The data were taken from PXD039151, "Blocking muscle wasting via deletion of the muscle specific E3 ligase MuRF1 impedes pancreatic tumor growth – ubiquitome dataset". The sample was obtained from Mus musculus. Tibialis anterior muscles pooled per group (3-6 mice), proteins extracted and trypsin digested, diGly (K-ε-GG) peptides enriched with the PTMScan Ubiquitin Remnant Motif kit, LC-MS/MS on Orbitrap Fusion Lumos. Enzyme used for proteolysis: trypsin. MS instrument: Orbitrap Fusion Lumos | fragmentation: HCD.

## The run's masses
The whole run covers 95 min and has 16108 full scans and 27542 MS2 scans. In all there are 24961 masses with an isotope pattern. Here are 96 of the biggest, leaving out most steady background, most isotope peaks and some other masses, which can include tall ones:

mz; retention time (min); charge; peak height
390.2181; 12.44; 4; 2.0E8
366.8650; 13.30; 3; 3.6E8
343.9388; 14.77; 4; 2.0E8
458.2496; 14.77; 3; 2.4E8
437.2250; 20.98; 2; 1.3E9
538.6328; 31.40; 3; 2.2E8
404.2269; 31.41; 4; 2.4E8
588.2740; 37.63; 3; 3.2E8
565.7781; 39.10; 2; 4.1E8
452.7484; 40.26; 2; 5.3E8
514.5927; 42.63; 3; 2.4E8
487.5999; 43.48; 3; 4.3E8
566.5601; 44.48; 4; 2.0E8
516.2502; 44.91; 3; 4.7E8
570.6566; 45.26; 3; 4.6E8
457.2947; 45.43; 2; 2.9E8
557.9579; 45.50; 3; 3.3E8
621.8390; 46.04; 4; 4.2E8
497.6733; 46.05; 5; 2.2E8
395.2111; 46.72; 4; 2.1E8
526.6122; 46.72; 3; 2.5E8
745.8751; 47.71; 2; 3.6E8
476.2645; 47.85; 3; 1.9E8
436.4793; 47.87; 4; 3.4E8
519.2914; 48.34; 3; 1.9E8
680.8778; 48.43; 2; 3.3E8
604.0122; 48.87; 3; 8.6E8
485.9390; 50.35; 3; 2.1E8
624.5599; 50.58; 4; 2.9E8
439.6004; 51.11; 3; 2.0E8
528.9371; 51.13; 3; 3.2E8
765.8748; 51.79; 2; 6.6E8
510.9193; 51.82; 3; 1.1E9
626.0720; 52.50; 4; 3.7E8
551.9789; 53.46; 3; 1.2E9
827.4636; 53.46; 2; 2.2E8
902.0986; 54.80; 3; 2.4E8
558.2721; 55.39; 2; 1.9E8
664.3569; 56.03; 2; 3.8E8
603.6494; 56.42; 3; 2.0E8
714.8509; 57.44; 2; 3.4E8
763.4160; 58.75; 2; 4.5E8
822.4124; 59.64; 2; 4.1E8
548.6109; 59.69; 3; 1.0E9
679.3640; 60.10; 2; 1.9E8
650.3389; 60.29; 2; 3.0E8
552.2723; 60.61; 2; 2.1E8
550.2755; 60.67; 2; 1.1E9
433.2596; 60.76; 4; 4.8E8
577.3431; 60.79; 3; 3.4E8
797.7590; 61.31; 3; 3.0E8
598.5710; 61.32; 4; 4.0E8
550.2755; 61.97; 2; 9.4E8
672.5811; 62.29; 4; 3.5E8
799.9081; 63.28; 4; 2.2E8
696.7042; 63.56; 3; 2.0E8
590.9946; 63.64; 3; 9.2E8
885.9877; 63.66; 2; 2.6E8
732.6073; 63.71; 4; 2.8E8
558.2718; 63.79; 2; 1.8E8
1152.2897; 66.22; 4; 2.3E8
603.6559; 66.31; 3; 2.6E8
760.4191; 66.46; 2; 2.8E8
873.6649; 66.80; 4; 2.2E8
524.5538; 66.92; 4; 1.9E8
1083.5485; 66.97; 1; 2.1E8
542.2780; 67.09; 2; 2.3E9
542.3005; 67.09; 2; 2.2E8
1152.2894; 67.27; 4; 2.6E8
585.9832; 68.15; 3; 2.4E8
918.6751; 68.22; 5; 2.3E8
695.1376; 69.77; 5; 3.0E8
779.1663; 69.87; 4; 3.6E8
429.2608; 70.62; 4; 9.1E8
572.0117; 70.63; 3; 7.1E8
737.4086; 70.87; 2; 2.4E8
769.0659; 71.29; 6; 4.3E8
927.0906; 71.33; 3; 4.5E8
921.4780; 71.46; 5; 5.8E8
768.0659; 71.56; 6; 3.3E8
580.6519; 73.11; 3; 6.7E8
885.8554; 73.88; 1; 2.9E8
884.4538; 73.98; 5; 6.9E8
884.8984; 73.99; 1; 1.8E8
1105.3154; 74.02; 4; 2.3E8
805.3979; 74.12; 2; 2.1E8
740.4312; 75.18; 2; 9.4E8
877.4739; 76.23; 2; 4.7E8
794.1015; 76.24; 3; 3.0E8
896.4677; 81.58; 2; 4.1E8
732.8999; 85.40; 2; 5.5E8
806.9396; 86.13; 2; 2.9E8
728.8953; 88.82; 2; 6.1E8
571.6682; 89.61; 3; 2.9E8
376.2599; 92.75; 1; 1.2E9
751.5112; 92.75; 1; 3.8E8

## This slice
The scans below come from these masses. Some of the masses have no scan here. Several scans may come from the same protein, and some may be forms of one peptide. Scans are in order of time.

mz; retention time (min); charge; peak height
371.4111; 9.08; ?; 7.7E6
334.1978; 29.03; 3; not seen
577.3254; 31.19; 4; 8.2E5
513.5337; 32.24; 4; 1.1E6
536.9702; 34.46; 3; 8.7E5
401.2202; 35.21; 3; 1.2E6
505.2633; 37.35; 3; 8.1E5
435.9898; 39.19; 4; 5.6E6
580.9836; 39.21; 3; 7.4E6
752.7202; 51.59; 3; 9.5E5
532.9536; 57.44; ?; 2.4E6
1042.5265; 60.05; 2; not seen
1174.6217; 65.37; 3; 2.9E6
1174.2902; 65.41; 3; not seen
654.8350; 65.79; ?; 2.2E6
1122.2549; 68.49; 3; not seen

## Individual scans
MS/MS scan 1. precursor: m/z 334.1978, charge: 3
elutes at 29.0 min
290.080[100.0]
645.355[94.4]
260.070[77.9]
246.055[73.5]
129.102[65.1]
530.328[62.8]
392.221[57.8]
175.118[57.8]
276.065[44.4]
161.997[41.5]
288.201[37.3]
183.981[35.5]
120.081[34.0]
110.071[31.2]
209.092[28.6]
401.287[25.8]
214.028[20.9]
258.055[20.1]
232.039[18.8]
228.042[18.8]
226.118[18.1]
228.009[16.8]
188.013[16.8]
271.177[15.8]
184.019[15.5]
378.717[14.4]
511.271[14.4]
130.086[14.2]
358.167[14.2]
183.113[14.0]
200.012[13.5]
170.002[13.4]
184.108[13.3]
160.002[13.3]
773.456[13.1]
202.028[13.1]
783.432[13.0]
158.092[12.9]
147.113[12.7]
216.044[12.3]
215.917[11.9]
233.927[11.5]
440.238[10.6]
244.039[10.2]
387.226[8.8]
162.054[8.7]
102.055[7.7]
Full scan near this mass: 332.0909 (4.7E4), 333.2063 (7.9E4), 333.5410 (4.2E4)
Ion assignments:
mz,ion
175.118,y(1)
288.201,y(2)
401.287,y(3)
530.328,y(4)
645.355,y(5)
773.456,y(6)
387.226,y(6) 2+
158.092,y(1)-NH3
271.177,y(2)-NH3
378.717,y(6)-NH3 2+
102.055,immonium E
Possible identities:
1. INKDELIR (confidence 0.99)

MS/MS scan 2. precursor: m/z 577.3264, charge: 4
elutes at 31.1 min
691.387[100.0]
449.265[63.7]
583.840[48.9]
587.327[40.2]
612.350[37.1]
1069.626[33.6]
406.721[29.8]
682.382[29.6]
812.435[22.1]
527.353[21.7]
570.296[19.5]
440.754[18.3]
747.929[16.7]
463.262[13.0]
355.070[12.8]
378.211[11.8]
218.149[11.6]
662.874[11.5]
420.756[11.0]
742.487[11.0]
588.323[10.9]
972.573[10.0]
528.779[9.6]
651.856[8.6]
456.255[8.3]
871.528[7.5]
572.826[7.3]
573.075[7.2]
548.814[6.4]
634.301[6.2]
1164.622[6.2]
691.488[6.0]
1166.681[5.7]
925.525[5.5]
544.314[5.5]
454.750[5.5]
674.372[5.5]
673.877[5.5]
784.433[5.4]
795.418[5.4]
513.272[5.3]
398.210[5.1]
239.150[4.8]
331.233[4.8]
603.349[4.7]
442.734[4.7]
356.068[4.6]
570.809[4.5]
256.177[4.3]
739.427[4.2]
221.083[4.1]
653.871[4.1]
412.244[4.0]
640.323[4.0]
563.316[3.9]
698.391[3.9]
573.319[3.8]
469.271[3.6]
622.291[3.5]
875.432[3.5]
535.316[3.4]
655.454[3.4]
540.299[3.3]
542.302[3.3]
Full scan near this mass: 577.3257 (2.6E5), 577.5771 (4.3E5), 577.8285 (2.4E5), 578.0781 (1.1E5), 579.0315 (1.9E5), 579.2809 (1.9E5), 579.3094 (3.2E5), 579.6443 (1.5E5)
Ion assignments:
mz,ion
218.149,y(2)
331.233,y(3)
527.353,y(5)
655.454,y(6)
742.487,y(7)
871.528,y(8)
972.573,y(9)
1069.626,y(10)
535.316,y(10) 2+
1166.681,y(11)
583.840,y(11) 2+
612.350,y(12) 2+
662.874,y(13) 2+
691.387,y(14) 2+
747.929,y(15) 2+
256.177,b(2)
456.255,b(4)
570.296,b(5)
812.435,b(6)
406.721,b(6) 2+
925.525,b(7)
463.262,b(7) 2+
542.302,b(9) 2+
570.809,b(10) 2+
603.349,y(12)-H2O 2+
653.871,y(13)-H2O 2+
682.382,y(14)-H2O 2+
739.427,y(15)-NH3 2+
239.150,b(2)-NH3
795.418,b(6)-NH3
398.210,b(6)-NH3 2+
454.750,b(7)-NH3 2+
572.826,prec-H2O 4+
573.075,prec-NH3 4+
Possible identities:
1. VRAENK(+114.04)IGTGPPTESKPVIAK (confidence 0.99)

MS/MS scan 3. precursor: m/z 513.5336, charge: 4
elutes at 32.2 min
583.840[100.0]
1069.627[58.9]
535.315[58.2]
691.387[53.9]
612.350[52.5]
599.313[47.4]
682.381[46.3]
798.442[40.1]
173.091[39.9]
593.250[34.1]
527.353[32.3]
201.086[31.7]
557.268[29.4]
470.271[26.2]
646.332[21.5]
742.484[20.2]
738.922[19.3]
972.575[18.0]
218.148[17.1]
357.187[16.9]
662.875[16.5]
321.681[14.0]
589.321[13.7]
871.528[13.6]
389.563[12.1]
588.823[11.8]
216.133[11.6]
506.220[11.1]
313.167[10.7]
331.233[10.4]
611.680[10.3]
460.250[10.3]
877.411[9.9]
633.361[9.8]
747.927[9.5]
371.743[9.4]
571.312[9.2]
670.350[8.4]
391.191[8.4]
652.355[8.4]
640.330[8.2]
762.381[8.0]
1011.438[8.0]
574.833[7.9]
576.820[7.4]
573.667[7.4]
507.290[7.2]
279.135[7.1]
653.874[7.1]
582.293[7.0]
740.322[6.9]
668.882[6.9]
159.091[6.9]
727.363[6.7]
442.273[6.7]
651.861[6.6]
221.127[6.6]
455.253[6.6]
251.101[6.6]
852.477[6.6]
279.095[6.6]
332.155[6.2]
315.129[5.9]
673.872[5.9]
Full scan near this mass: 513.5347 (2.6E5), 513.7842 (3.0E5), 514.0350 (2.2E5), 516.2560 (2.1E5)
Against scan 2, the neutral mass is about 255.17 Da lighter. Recurring here: that scan's y(9), y(10), y(10) 2+, y(11) 2+, y(12) 2+, y(13) 2+, y(14) 2+ and y(15) 2+. Moved by the same mass, divided by the ion's charge: that scan's b(4) to 201.086 (b(2) here), b(5) to 315.129 (b(3) here), b(6) to 557.268 (b(4) here), b(6) 2+ to 279.135 (b(4) 2+ here), b(7) to 670.350 (b(5) here).
Ion assignments:
mz,ion
218.148,y(2)
331.233,y(3)
527.353,y(5)
742.484,y(7)
371.743,y(7) 2+
871.528,y(8)
972.575,y(9)
1069.627,y(10)
535.315,y(10) 2+
583.840,y(11) 2+
389.563,y(11) 3+
612.350,y(12) 2+
662.875,y(13) 2+
691.387,y(14) 2+
747.927,y(15) 2+
201.086,b(2)
315.129,b(3)
557.268,b(4)
279.135,b(4) 2+
670.350,b(5)
727.363,b(6)
574.833,y(11)-H2O 2+
653.874,y(13)-H2O 2+
682.381,y(14)-H2O 2+
738.922,y(15)-H2O 2+
582.293,b(11)-NH3 2+
173.091,a(2)
216.133,internal-SK
357.187,internal-NK(+114.04)
470.271,internal-NK(+114.04)I
599.313,internal-ENK(+114.04)I
640.330,internal-PPTESK
Possible identities:
1. AENK(+114.04)IGTGPPTESKPVIAK (confidence 0.99)

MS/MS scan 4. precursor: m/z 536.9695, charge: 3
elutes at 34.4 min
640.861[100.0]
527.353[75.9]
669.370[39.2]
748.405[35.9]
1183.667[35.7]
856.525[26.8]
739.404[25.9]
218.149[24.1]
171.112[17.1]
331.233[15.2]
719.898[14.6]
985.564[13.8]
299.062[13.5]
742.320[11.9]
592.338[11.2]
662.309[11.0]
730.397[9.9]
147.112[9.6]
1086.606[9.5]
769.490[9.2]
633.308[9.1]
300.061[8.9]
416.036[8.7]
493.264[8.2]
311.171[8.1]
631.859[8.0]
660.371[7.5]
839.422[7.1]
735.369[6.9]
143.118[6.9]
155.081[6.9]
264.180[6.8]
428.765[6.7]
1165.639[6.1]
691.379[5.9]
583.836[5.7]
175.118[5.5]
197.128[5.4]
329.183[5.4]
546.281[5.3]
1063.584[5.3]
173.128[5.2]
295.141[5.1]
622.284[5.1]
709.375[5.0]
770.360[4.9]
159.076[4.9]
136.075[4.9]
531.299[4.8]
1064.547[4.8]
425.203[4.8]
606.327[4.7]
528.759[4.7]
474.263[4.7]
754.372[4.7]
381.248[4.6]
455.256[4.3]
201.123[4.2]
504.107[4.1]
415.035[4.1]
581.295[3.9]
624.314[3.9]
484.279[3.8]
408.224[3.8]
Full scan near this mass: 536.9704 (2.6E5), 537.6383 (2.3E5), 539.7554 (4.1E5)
Against scan 3, this peptide measures about 442.22 Da lighter. The peaks in common include that scan's y(2), y(3) and y(5).
Ion assignments:
mz,ion
147.112,y(1)
218.149,y(2)
331.233,y(3)
527.353,y(5)
264.180,y(5) 2+
769.490,y(6)
856.525,y(7)
428.765,y(7) 2+
985.564,y(8)
1086.606,y(9)
1183.667,y(10)
592.338,y(10) 2+
640.861,y(11) 2+
669.370,y(12) 2+
719.898,y(13) 2+
748.405,y(14) 2+
171.112,b(2)
329.183,b(4)
201.123,y(2)-NH3
484.279,y(8)-H2O 2+
631.859,y(11)-H2O 2+
660.371,y(12)-H2O 2+
739.404,y(14)-H2O 2+
311.171,b(4)-H2O
408.224,b(5)-H2O
606.327,b(7)-H2O
735.369,b(8)-H2O
581.295,b(11)-H2O 2+
143.118,a(2)
155.081,internal-GP
159.076,internal-GT
197.128,internal-PV
381.248,internal-PVIA
425.203,internal-PPTE
754.372,internal-PPTESK(+114.04)
Possible identities:
1. IGTGPPTESK(+114.04)PVIAK (confidence 0.99)

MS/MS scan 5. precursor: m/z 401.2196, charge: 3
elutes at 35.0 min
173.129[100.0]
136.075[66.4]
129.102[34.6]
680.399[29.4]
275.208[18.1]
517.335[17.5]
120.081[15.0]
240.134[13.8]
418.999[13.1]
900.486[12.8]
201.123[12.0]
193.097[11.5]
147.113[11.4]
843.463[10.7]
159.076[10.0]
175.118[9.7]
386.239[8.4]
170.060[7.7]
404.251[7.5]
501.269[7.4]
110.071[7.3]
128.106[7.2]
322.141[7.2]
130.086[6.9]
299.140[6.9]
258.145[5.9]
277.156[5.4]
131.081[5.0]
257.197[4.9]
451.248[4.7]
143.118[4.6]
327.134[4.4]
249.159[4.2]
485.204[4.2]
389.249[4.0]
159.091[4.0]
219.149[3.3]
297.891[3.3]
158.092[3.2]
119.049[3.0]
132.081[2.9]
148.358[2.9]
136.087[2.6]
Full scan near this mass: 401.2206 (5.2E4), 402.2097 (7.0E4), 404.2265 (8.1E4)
Ion assignments:
mz,ion
147.113,y(1)
275.208,y(2)
404.251,y(3)
517.335,y(4)
680.399,y(5)
843.463,y(6)
900.486,y(7)
501.269,y(8) 2+
201.123,b(2)
129.102,y(1)-H2O
130.086,y(1)-NH3
257.197,y(2)-H2O
386.239,y(3)-H2O
173.129,a(2)
131.081,internal-TG-CO
159.076,internal-TG
240.134,internal-EK-H2O
249.159,internal-YL-CO
258.145,internal-EK
277.156,internal-YL
299.140,internal-YY-CO
322.141,internal-TGY
327.134,internal-YY
485.204,internal-TGYY
136.075,immonium Y
Possible identities:
1. SITGYYLEKK (confidence 0.99)

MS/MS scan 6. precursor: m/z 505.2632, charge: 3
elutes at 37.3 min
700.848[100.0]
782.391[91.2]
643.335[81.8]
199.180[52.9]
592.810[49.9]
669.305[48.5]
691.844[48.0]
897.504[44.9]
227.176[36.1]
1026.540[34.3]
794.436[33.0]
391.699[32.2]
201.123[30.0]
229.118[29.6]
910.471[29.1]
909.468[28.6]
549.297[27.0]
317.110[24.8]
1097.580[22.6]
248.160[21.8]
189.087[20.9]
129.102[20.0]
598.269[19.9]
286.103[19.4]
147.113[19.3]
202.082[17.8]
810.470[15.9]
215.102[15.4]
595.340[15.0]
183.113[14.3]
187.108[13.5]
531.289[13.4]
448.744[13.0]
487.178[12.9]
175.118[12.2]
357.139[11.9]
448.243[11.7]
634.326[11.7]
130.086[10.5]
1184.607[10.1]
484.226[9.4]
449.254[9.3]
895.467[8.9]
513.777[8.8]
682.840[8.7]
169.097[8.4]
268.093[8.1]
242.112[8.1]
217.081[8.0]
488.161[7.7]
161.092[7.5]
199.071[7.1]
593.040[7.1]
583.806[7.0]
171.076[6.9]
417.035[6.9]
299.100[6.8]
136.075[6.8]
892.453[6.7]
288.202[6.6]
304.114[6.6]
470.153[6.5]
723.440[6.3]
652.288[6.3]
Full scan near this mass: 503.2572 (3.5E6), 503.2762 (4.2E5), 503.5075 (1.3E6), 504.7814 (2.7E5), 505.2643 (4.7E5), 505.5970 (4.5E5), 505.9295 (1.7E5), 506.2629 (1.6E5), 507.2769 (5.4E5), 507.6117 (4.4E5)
Ion assignments:
mz,ion
147.113,y(1)
248.160,y(2)
595.340,y(5)
723.440,y(6)
810.470,y(7)
897.504,y(8)
449.254,y(8) 2+
1026.540,y(9)
513.777,y(9) 2+
1097.580,y(10)
549.297,y(10) 2+
1184.607,y(11)
592.810,y(11) 2+
643.335,y(12) 2+
700.848,y(13) 2+
229.118,b(2)
129.102,y(1)-H2O
130.086,y(1)-NH3
583.806,y(11)-H2O 2+
634.326,y(12)-H2O 2+
691.844,y(13)-H2O 2+
201.123,a(2)
161.092,internal-TS-CO
171.076,internal-TS-H2O
189.087,internal-TS
199.071,internal-DT-H2O
217.081,internal-DT
286.103,internal-DTS-H2O
304.114,internal-DTS
Possible identities:
1. IDTSAESSKFSLTK (confidence 0.99)

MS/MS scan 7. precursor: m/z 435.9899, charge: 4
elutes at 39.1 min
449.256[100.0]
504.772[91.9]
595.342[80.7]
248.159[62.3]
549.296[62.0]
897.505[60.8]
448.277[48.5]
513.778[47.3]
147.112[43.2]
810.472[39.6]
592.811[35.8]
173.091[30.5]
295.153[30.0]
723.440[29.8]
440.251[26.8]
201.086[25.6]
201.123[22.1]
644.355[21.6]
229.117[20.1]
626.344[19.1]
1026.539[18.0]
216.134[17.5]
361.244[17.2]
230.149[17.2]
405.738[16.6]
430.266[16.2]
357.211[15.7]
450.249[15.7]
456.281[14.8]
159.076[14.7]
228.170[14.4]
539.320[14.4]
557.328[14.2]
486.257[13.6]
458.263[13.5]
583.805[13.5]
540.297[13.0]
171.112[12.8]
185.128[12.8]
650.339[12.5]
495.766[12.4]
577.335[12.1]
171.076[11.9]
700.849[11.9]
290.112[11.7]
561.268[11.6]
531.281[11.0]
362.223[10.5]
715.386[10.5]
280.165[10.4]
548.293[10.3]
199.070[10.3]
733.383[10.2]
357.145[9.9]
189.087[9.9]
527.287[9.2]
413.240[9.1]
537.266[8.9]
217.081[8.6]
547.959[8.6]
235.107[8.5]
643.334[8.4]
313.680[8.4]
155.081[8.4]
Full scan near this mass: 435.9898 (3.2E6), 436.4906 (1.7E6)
Against scan 6, this peptide measures about 227.16 Da heavier. Recurring here: scan 6's y(8), y(8) 2+, y(9), y(9) 2+, y(10) 2+, y(11) 2+, y(12) 2+ and y(13) 2+. Shifted by that mass: scan 6's b(2) to 456.281 (b(4) here).
Ion assignments:
mz,ion
147.112,y(1)
248.159,y(2)
361.244,y(3)
448.277,y(4)
595.342,y(5)
723.440,y(6)
362.223,y(6) 2+
810.472,y(7)
405.738,y(7) 2+
897.505,y(8)
449.256,y(8) 2+
1026.539,y(9)
513.778,y(9) 2+
549.296,y(10) 2+
592.811,y(11) 2+
643.334,y(12) 2+
700.849,y(13) 2+
547.959,y(15) 3+
228.170,b(2)
456.281,b(4)
557.328,b(5)
644.355,b(6)
230.149,y(2)-H2O
430.266,y(4)-H2O
577.335,y(5)-H2O
440.251,y(8)-H2O 2+
504.772,y(9)-H2O 2+
583.805,y(11)-H2O 2+
539.320,b(5)-H2O
540.297,b(5)-NH3
626.344,b(6)-H2O
313.680,b(6)-H2O 2+
159.076,internal-SA
171.076,internal-TS-H2O
173.091,internal-AE-CO
189.087,internal-TS
199.070,internal-DT-H2O
201.086,internal-AE
201.123,internal-SL
216.134,internal-SK
217.081,internal-DT
229.117,internal-ID
235.107,internal-FS
357.211,internal-KID
458.263,internal-KIDT
548.293,y(15) 3+ M+1
Possible identities:
1. VKIDTSAESSKFSLTK (confidence 0.99)

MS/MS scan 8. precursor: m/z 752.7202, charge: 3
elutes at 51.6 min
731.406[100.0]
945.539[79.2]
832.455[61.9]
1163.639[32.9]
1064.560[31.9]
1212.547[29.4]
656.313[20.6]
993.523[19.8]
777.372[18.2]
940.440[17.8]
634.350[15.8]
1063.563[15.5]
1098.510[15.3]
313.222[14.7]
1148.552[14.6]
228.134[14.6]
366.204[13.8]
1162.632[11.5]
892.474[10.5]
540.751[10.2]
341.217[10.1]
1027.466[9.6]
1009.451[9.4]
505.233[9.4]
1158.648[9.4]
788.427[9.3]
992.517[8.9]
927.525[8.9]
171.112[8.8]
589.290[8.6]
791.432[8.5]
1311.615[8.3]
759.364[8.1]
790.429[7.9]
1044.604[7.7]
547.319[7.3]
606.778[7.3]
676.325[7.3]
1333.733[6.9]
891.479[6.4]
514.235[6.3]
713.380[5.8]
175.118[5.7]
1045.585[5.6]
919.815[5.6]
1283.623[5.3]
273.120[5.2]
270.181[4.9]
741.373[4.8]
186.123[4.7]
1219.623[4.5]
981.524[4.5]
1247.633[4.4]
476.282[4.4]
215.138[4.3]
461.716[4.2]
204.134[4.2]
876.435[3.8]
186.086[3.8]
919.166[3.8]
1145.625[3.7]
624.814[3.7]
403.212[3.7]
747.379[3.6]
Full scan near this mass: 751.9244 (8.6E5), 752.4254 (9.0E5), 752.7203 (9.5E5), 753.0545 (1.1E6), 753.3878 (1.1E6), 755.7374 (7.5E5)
Ion assignments:
mz,ion
175.118,y(1)
476.282,y(4)
547.319,y(5)
634.350,y(6)
731.406,y(7)
366.204,y(7) 2+
832.455,y(8)
945.539,y(9)
1044.604,y(10)
1158.648,y(11)
403.212,b(3)
589.290,b(4)
676.325,b(5)
777.372,b(6)
940.440,b(7)
1027.466,b(8)
514.235,b(8) 2+
1098.510,b(9)
1212.547,b(10)
606.778,b(10) 2+
1311.615,b(11)
656.313,b(11) 2+
927.525,y(9)-H2O
759.364,b(6)-H2O
876.435,b(7)-CH4SO
461.716,b(7)-H2O 2+
1009.451,b(8)-H2O
505.233,b(8)-H2O 2+
540.751,b(9)-H2O 2+
1148.552,b(10)-CH4SO
1283.623,a(11)
186.086,internal-AN
215.138,internal-LT
273.120,internal-SAN
Possible identities:
1. RM(+15.99)VWSTYSANVLTPSATVTR (confidence 0.99)
Probable co-eluting peptide: AVGIVATTGVSTEIGK/2 at m/z 751.93, with b(2) 171.112, y(2) 204.134, b(3) 228.134, b(4) 341.217, y(8) 790.429, y(9) 891.479, y(11) 1063.563, y(12) 1162.632

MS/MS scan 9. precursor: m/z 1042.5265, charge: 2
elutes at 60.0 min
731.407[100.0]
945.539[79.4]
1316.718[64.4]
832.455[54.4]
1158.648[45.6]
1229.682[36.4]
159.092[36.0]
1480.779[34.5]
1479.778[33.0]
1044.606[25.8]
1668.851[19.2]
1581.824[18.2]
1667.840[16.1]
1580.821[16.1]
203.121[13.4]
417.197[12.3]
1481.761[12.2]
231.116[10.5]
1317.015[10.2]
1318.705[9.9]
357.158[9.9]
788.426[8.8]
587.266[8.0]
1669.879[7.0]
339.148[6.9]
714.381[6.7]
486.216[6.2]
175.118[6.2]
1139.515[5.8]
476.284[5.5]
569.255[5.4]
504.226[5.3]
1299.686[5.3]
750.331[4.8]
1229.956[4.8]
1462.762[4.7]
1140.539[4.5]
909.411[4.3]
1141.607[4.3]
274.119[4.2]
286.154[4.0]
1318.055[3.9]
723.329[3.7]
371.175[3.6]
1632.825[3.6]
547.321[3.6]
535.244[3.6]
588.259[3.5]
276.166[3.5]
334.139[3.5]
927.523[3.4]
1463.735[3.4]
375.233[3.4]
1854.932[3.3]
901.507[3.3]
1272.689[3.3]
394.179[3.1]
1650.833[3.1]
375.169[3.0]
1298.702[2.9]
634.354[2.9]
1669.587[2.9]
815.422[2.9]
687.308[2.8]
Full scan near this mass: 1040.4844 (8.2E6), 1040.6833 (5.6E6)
Against scan 8, this peptide measures about 172.10 Da lighter. Shared peaks include that scan's y(4), y(5), y(6), y(7), y(8), y(9), y(10) and y(11). Moved by the same mass: scan 8's b(3) to 231.116 (b(2) here), b(4) to 417.197 (b(3) here), b(5) to 504.226 (b(4) here), b(11) to 1139.515 (b(10) here).
Ion assignments:
mz,ion
175.118,y(1)
276.166,y(2)
375.233,y(3)
476.284,y(4)
547.321,y(5)
634.354,y(6)
731.407,y(7)
832.455,y(8)
945.539,y(9)
1044.606,y(10)
1158.648,y(11)
1229.682,y(12)
1316.718,y(13)
1479.778,y(14)
1580.821,y(15)
1667.840,y(16)
231.116,b(2)
417.197,b(3)
504.226,b(4)
1139.515,b(10)
714.381,y(7)-NH3
815.422,y(8)-NH3
927.523,y(9)-H2O
1141.607,y(11)-NH3
1298.702,y(13)-H2O
1299.686,y(13)-NH3
1462.762,y(14)-NH3
1650.833,y(16)-NH3
486.216,b(4)-H2O
587.266,b(5)-H2O
750.331,b(6)-H2O
203.121,a(2)
274.119,internal-WS
286.154,internal-VW
357.158,internal-WST-H2O
375.169,internal-WST
159.092,immonium W
1480.779,y(14) M+1
1581.824,y(15) M+1
1668.851,y(16) M+1
Possible identities:
1. MVWSTYSANVLTPSATVTR (confidence 0.99)

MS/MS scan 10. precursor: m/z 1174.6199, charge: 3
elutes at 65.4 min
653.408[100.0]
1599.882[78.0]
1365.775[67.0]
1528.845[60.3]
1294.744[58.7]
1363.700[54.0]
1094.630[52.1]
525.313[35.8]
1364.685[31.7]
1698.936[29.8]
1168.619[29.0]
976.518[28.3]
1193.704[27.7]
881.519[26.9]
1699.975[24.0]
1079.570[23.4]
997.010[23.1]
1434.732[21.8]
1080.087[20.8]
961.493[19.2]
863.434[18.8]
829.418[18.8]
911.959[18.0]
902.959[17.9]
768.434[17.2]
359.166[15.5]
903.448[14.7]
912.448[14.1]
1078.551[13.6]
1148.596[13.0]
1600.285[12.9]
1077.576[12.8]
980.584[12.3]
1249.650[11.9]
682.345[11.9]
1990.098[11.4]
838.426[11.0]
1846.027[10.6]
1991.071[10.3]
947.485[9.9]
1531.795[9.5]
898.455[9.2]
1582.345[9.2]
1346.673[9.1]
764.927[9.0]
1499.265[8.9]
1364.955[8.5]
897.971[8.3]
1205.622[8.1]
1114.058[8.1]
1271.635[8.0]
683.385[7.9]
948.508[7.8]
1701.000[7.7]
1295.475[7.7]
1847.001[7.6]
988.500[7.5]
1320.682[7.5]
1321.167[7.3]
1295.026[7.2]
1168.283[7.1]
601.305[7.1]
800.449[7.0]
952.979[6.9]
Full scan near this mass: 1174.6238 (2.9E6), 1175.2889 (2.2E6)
Ion assignments:
mz,ion
525.313,y(5)
653.408,y(6)
768.434,y(7)
881.519,y(8)
980.584,y(9)
1094.630,y(10)
1193.704,y(11)
1294.744,y(12)
1365.775,y(13)
683.385,y(13) 2+
1528.845,y(14)
764.927,y(14) 2+
1599.882,y(15)
800.449,y(15) 2+
1698.936,y(16)
1846.027,y(17)
1990.098,y(19)
1079.570,y(21) 2+
359.166,b(3)
601.305,b(6)
863.434,b(8)
976.518,b(9)
1077.576,b(10)
1148.596,b(11)
1249.650,b(12)
1363.700,b(13)
682.345,b(13) 2+
1531.795,b(15)
838.426,b(17) 2+
911.959,b(18) 2+
961.493,b(19) 2+
997.010,b(20) 2+
1078.551,b(21) 2+
1114.058,b(22) 2+
1320.682,b(26) 2+
1434.732,b(28) 2+
1346.673,b(13)-NH3
829.418,b(17)-H2O 2+
902.959,b(18)-H2O 2+
903.448,b(18)-NH3 2+
952.979,b(19)-NH3 2+
988.500,b(20)-NH3 2+
1205.622,b(24)-NH3 2+
1168.283,prec-H2O 3+
1168.619,prec-NH3 3+
Possible identities:
1. RSDGGKYVITATNPAGSFVAYATVNVLDKPGPVR picked at isotope +1 (confidence 0.99)

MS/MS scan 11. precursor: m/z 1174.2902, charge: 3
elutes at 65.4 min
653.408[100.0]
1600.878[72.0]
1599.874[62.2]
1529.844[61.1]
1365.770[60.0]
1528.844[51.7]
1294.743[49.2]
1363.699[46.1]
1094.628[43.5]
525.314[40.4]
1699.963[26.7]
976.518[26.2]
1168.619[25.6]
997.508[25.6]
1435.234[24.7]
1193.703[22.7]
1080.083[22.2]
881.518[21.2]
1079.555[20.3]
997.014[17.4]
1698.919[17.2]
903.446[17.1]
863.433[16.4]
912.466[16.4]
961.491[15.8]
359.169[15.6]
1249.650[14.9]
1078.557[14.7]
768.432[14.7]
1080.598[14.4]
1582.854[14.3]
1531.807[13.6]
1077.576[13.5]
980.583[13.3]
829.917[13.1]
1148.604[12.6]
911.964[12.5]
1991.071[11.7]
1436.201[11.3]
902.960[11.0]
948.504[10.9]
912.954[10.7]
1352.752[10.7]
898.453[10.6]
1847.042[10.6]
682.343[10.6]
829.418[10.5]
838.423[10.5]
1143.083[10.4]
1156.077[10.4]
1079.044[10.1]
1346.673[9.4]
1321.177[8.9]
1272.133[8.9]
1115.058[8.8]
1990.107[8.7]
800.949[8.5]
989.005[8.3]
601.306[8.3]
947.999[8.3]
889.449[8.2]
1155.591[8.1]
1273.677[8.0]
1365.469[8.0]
Ion assignments:
mz,ion
525.314,y(5)
653.408,y(6)
768.432,y(7)
881.518,y(8)
980.583,y(9)
1094.628,y(10)
1193.703,y(11)
1294.743,y(12)
1365.770,y(13)
1528.844,y(14)
1599.874,y(15)
1990.107,y(19)
359.169,b(3)
601.306,b(6)
863.433,b(8)
976.518,b(9)
1077.576,b(10)
1148.604,b(11)
1249.650,b(12)
1363.699,b(13)
682.343,b(13) 2+
1531.807,b(15)
838.423,b(17) 2+
911.964,b(18) 2+
961.491,b(19) 2+
997.014,b(20) 2+
1078.557,b(21) 2+
1582.854,y(15)-NH3
1321.177,y(26)-NH3 2+
1346.673,b(13)-NH3
829.418,b(17)-H2O 2+
829.917,b(17)-NH3 2+
902.960,b(18)-H2O 2+
903.446,b(18)-NH3 2+
1155.591,b(23)-H2O 2+
1156.077,b(23)-NH3 2+
1168.619,prec-NH3 3+
912.466,b(18) 2+ M+1
997.508,b(20) 2+ M+1
1529.844,y(14) M+1
1600.878,y(15) M+1
Possible identities:
1. RSDGGKYVITATNPAGSFVAYATVNVLDKPGPVR (confidence 0.99)

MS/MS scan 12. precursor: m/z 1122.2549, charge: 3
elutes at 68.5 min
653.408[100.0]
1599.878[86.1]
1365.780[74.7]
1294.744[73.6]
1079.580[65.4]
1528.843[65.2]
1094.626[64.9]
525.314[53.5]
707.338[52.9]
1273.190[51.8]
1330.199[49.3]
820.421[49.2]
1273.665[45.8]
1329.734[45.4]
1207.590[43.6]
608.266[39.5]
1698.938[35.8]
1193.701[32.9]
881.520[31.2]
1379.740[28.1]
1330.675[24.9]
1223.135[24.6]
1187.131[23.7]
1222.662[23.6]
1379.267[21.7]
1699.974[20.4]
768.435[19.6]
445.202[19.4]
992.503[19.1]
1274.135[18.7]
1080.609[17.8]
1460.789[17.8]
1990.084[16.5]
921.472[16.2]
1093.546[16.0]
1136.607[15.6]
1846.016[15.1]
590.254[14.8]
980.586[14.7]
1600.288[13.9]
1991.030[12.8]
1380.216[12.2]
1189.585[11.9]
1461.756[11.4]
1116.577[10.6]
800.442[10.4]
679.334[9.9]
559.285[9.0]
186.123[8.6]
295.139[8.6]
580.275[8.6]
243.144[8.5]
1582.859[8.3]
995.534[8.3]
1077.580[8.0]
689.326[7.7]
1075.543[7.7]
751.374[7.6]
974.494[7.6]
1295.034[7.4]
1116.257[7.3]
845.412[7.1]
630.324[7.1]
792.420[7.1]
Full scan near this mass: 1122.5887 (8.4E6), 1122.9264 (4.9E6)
Compared with scan 11, the neutral mass is about 156.11 Da lighter. Recurring here: that scan's y(9), y(10), y(11), y(12), y(13), y(14), y(15) and y(19). Shifted by that mass: scan 11's b(6) to 445.202 (b(5) here), b(8) to 707.338 (b(7) here), b(9) to 820.421 (b(8) here), b(10) to 921.472 (b(9) here), b(11) to 992.503 (b(10) here).
Ion assignments:
mz,ion
186.123,y(3) 2+
525.314,y(5)
653.408,y(6)
768.435,y(7)
881.520,y(8)
980.586,y(9)
1094.626,y(10)
1193.701,y(11)
1294.744,y(12)
1365.780,y(13)
1528.843,y(14)
1599.878,y(15)
800.442,y(15) 2+
1698.938,y(16)
1846.016,y(17)
1990.084,y(19)
995.534,y(19) 2+
1079.580,y(21) 2+
1136.607,y(22) 2+
1187.131,y(23) 2+
1222.662,y(24) 2+
1273.190,y(25) 2+
1379.267,y(27) 2+
1460.789,y(28) 2+
445.202,b(5)
608.266,b(6)
707.338,b(7)
820.421,b(8)
921.472,b(9)
992.503,b(10)
1093.546,b(11)
1207.590,b(12)
1582.859,y(15)-NH3
590.254,b(6)-H2O
689.326,b(7)-H2O
974.494,b(10)-H2O
1075.543,b(11)-H2O
1189.585,b(12)-H2O
679.334,b(14)-H2O 2+
751.374,b(16)-H2O 2+
580.275,a(6)
792.420,a(8)
1116.257,prec-H2O 3+
1116.577,prec-NH3 3+
243.144,internal-GGK
559.285,internal-PAGSFV
Possible identities:
1. SDGGKYVITATNPAGSFVAYATVNVLDKPGPVR (confidence 0.99)

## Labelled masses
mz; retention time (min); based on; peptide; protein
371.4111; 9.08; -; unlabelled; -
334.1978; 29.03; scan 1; INKDELIR; Ttn
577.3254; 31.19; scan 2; VRAENK(+114.04)IGTGPPTESKPVIAK; Ttn
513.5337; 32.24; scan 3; AENK(+114.04)IGTGPPTESKPVIAK; Ttn
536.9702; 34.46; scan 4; IGTGPPTESK(+114.04)PVIAK; Ttn
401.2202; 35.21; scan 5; SITGYYLEKK; Ttn
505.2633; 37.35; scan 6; IDTSAESSKFSLTK; Ttn
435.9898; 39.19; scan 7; VKIDTSAESSKFSLTK; Ttn
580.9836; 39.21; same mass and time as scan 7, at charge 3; VKIDTSAESSKFSLTK; Ttn
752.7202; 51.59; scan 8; RM(+15.99)VWSTYSANVLTPSATVTR; Ttn
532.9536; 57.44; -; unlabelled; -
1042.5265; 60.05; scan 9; MVWSTYSANVLTPSATVTR; Ttn
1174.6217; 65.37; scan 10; RSDGGKYVITATNPAGSFVAYATVNVLDKPGPVR picked at isotope +1; Ttn
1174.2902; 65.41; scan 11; RSDGGKYVITATNPAGSFVAYATVNVLDKPGPVR; Ttn
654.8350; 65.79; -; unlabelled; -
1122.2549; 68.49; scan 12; SDGGKYVITATNPAGSFVAYATVNVLDKPGPVR; Ttn

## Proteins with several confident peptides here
- Scans 1, 2, 3, 4, 5, 6, 7, 8, 9, 10, 11 and 12: 11 peptides of Titin (Ttn, A2ASS6). These scans cover residues 19642-19649, 20039-20054, 20057-20090, 20129-20148, 20159-20179 and 20215-20224 of its 35213 residues.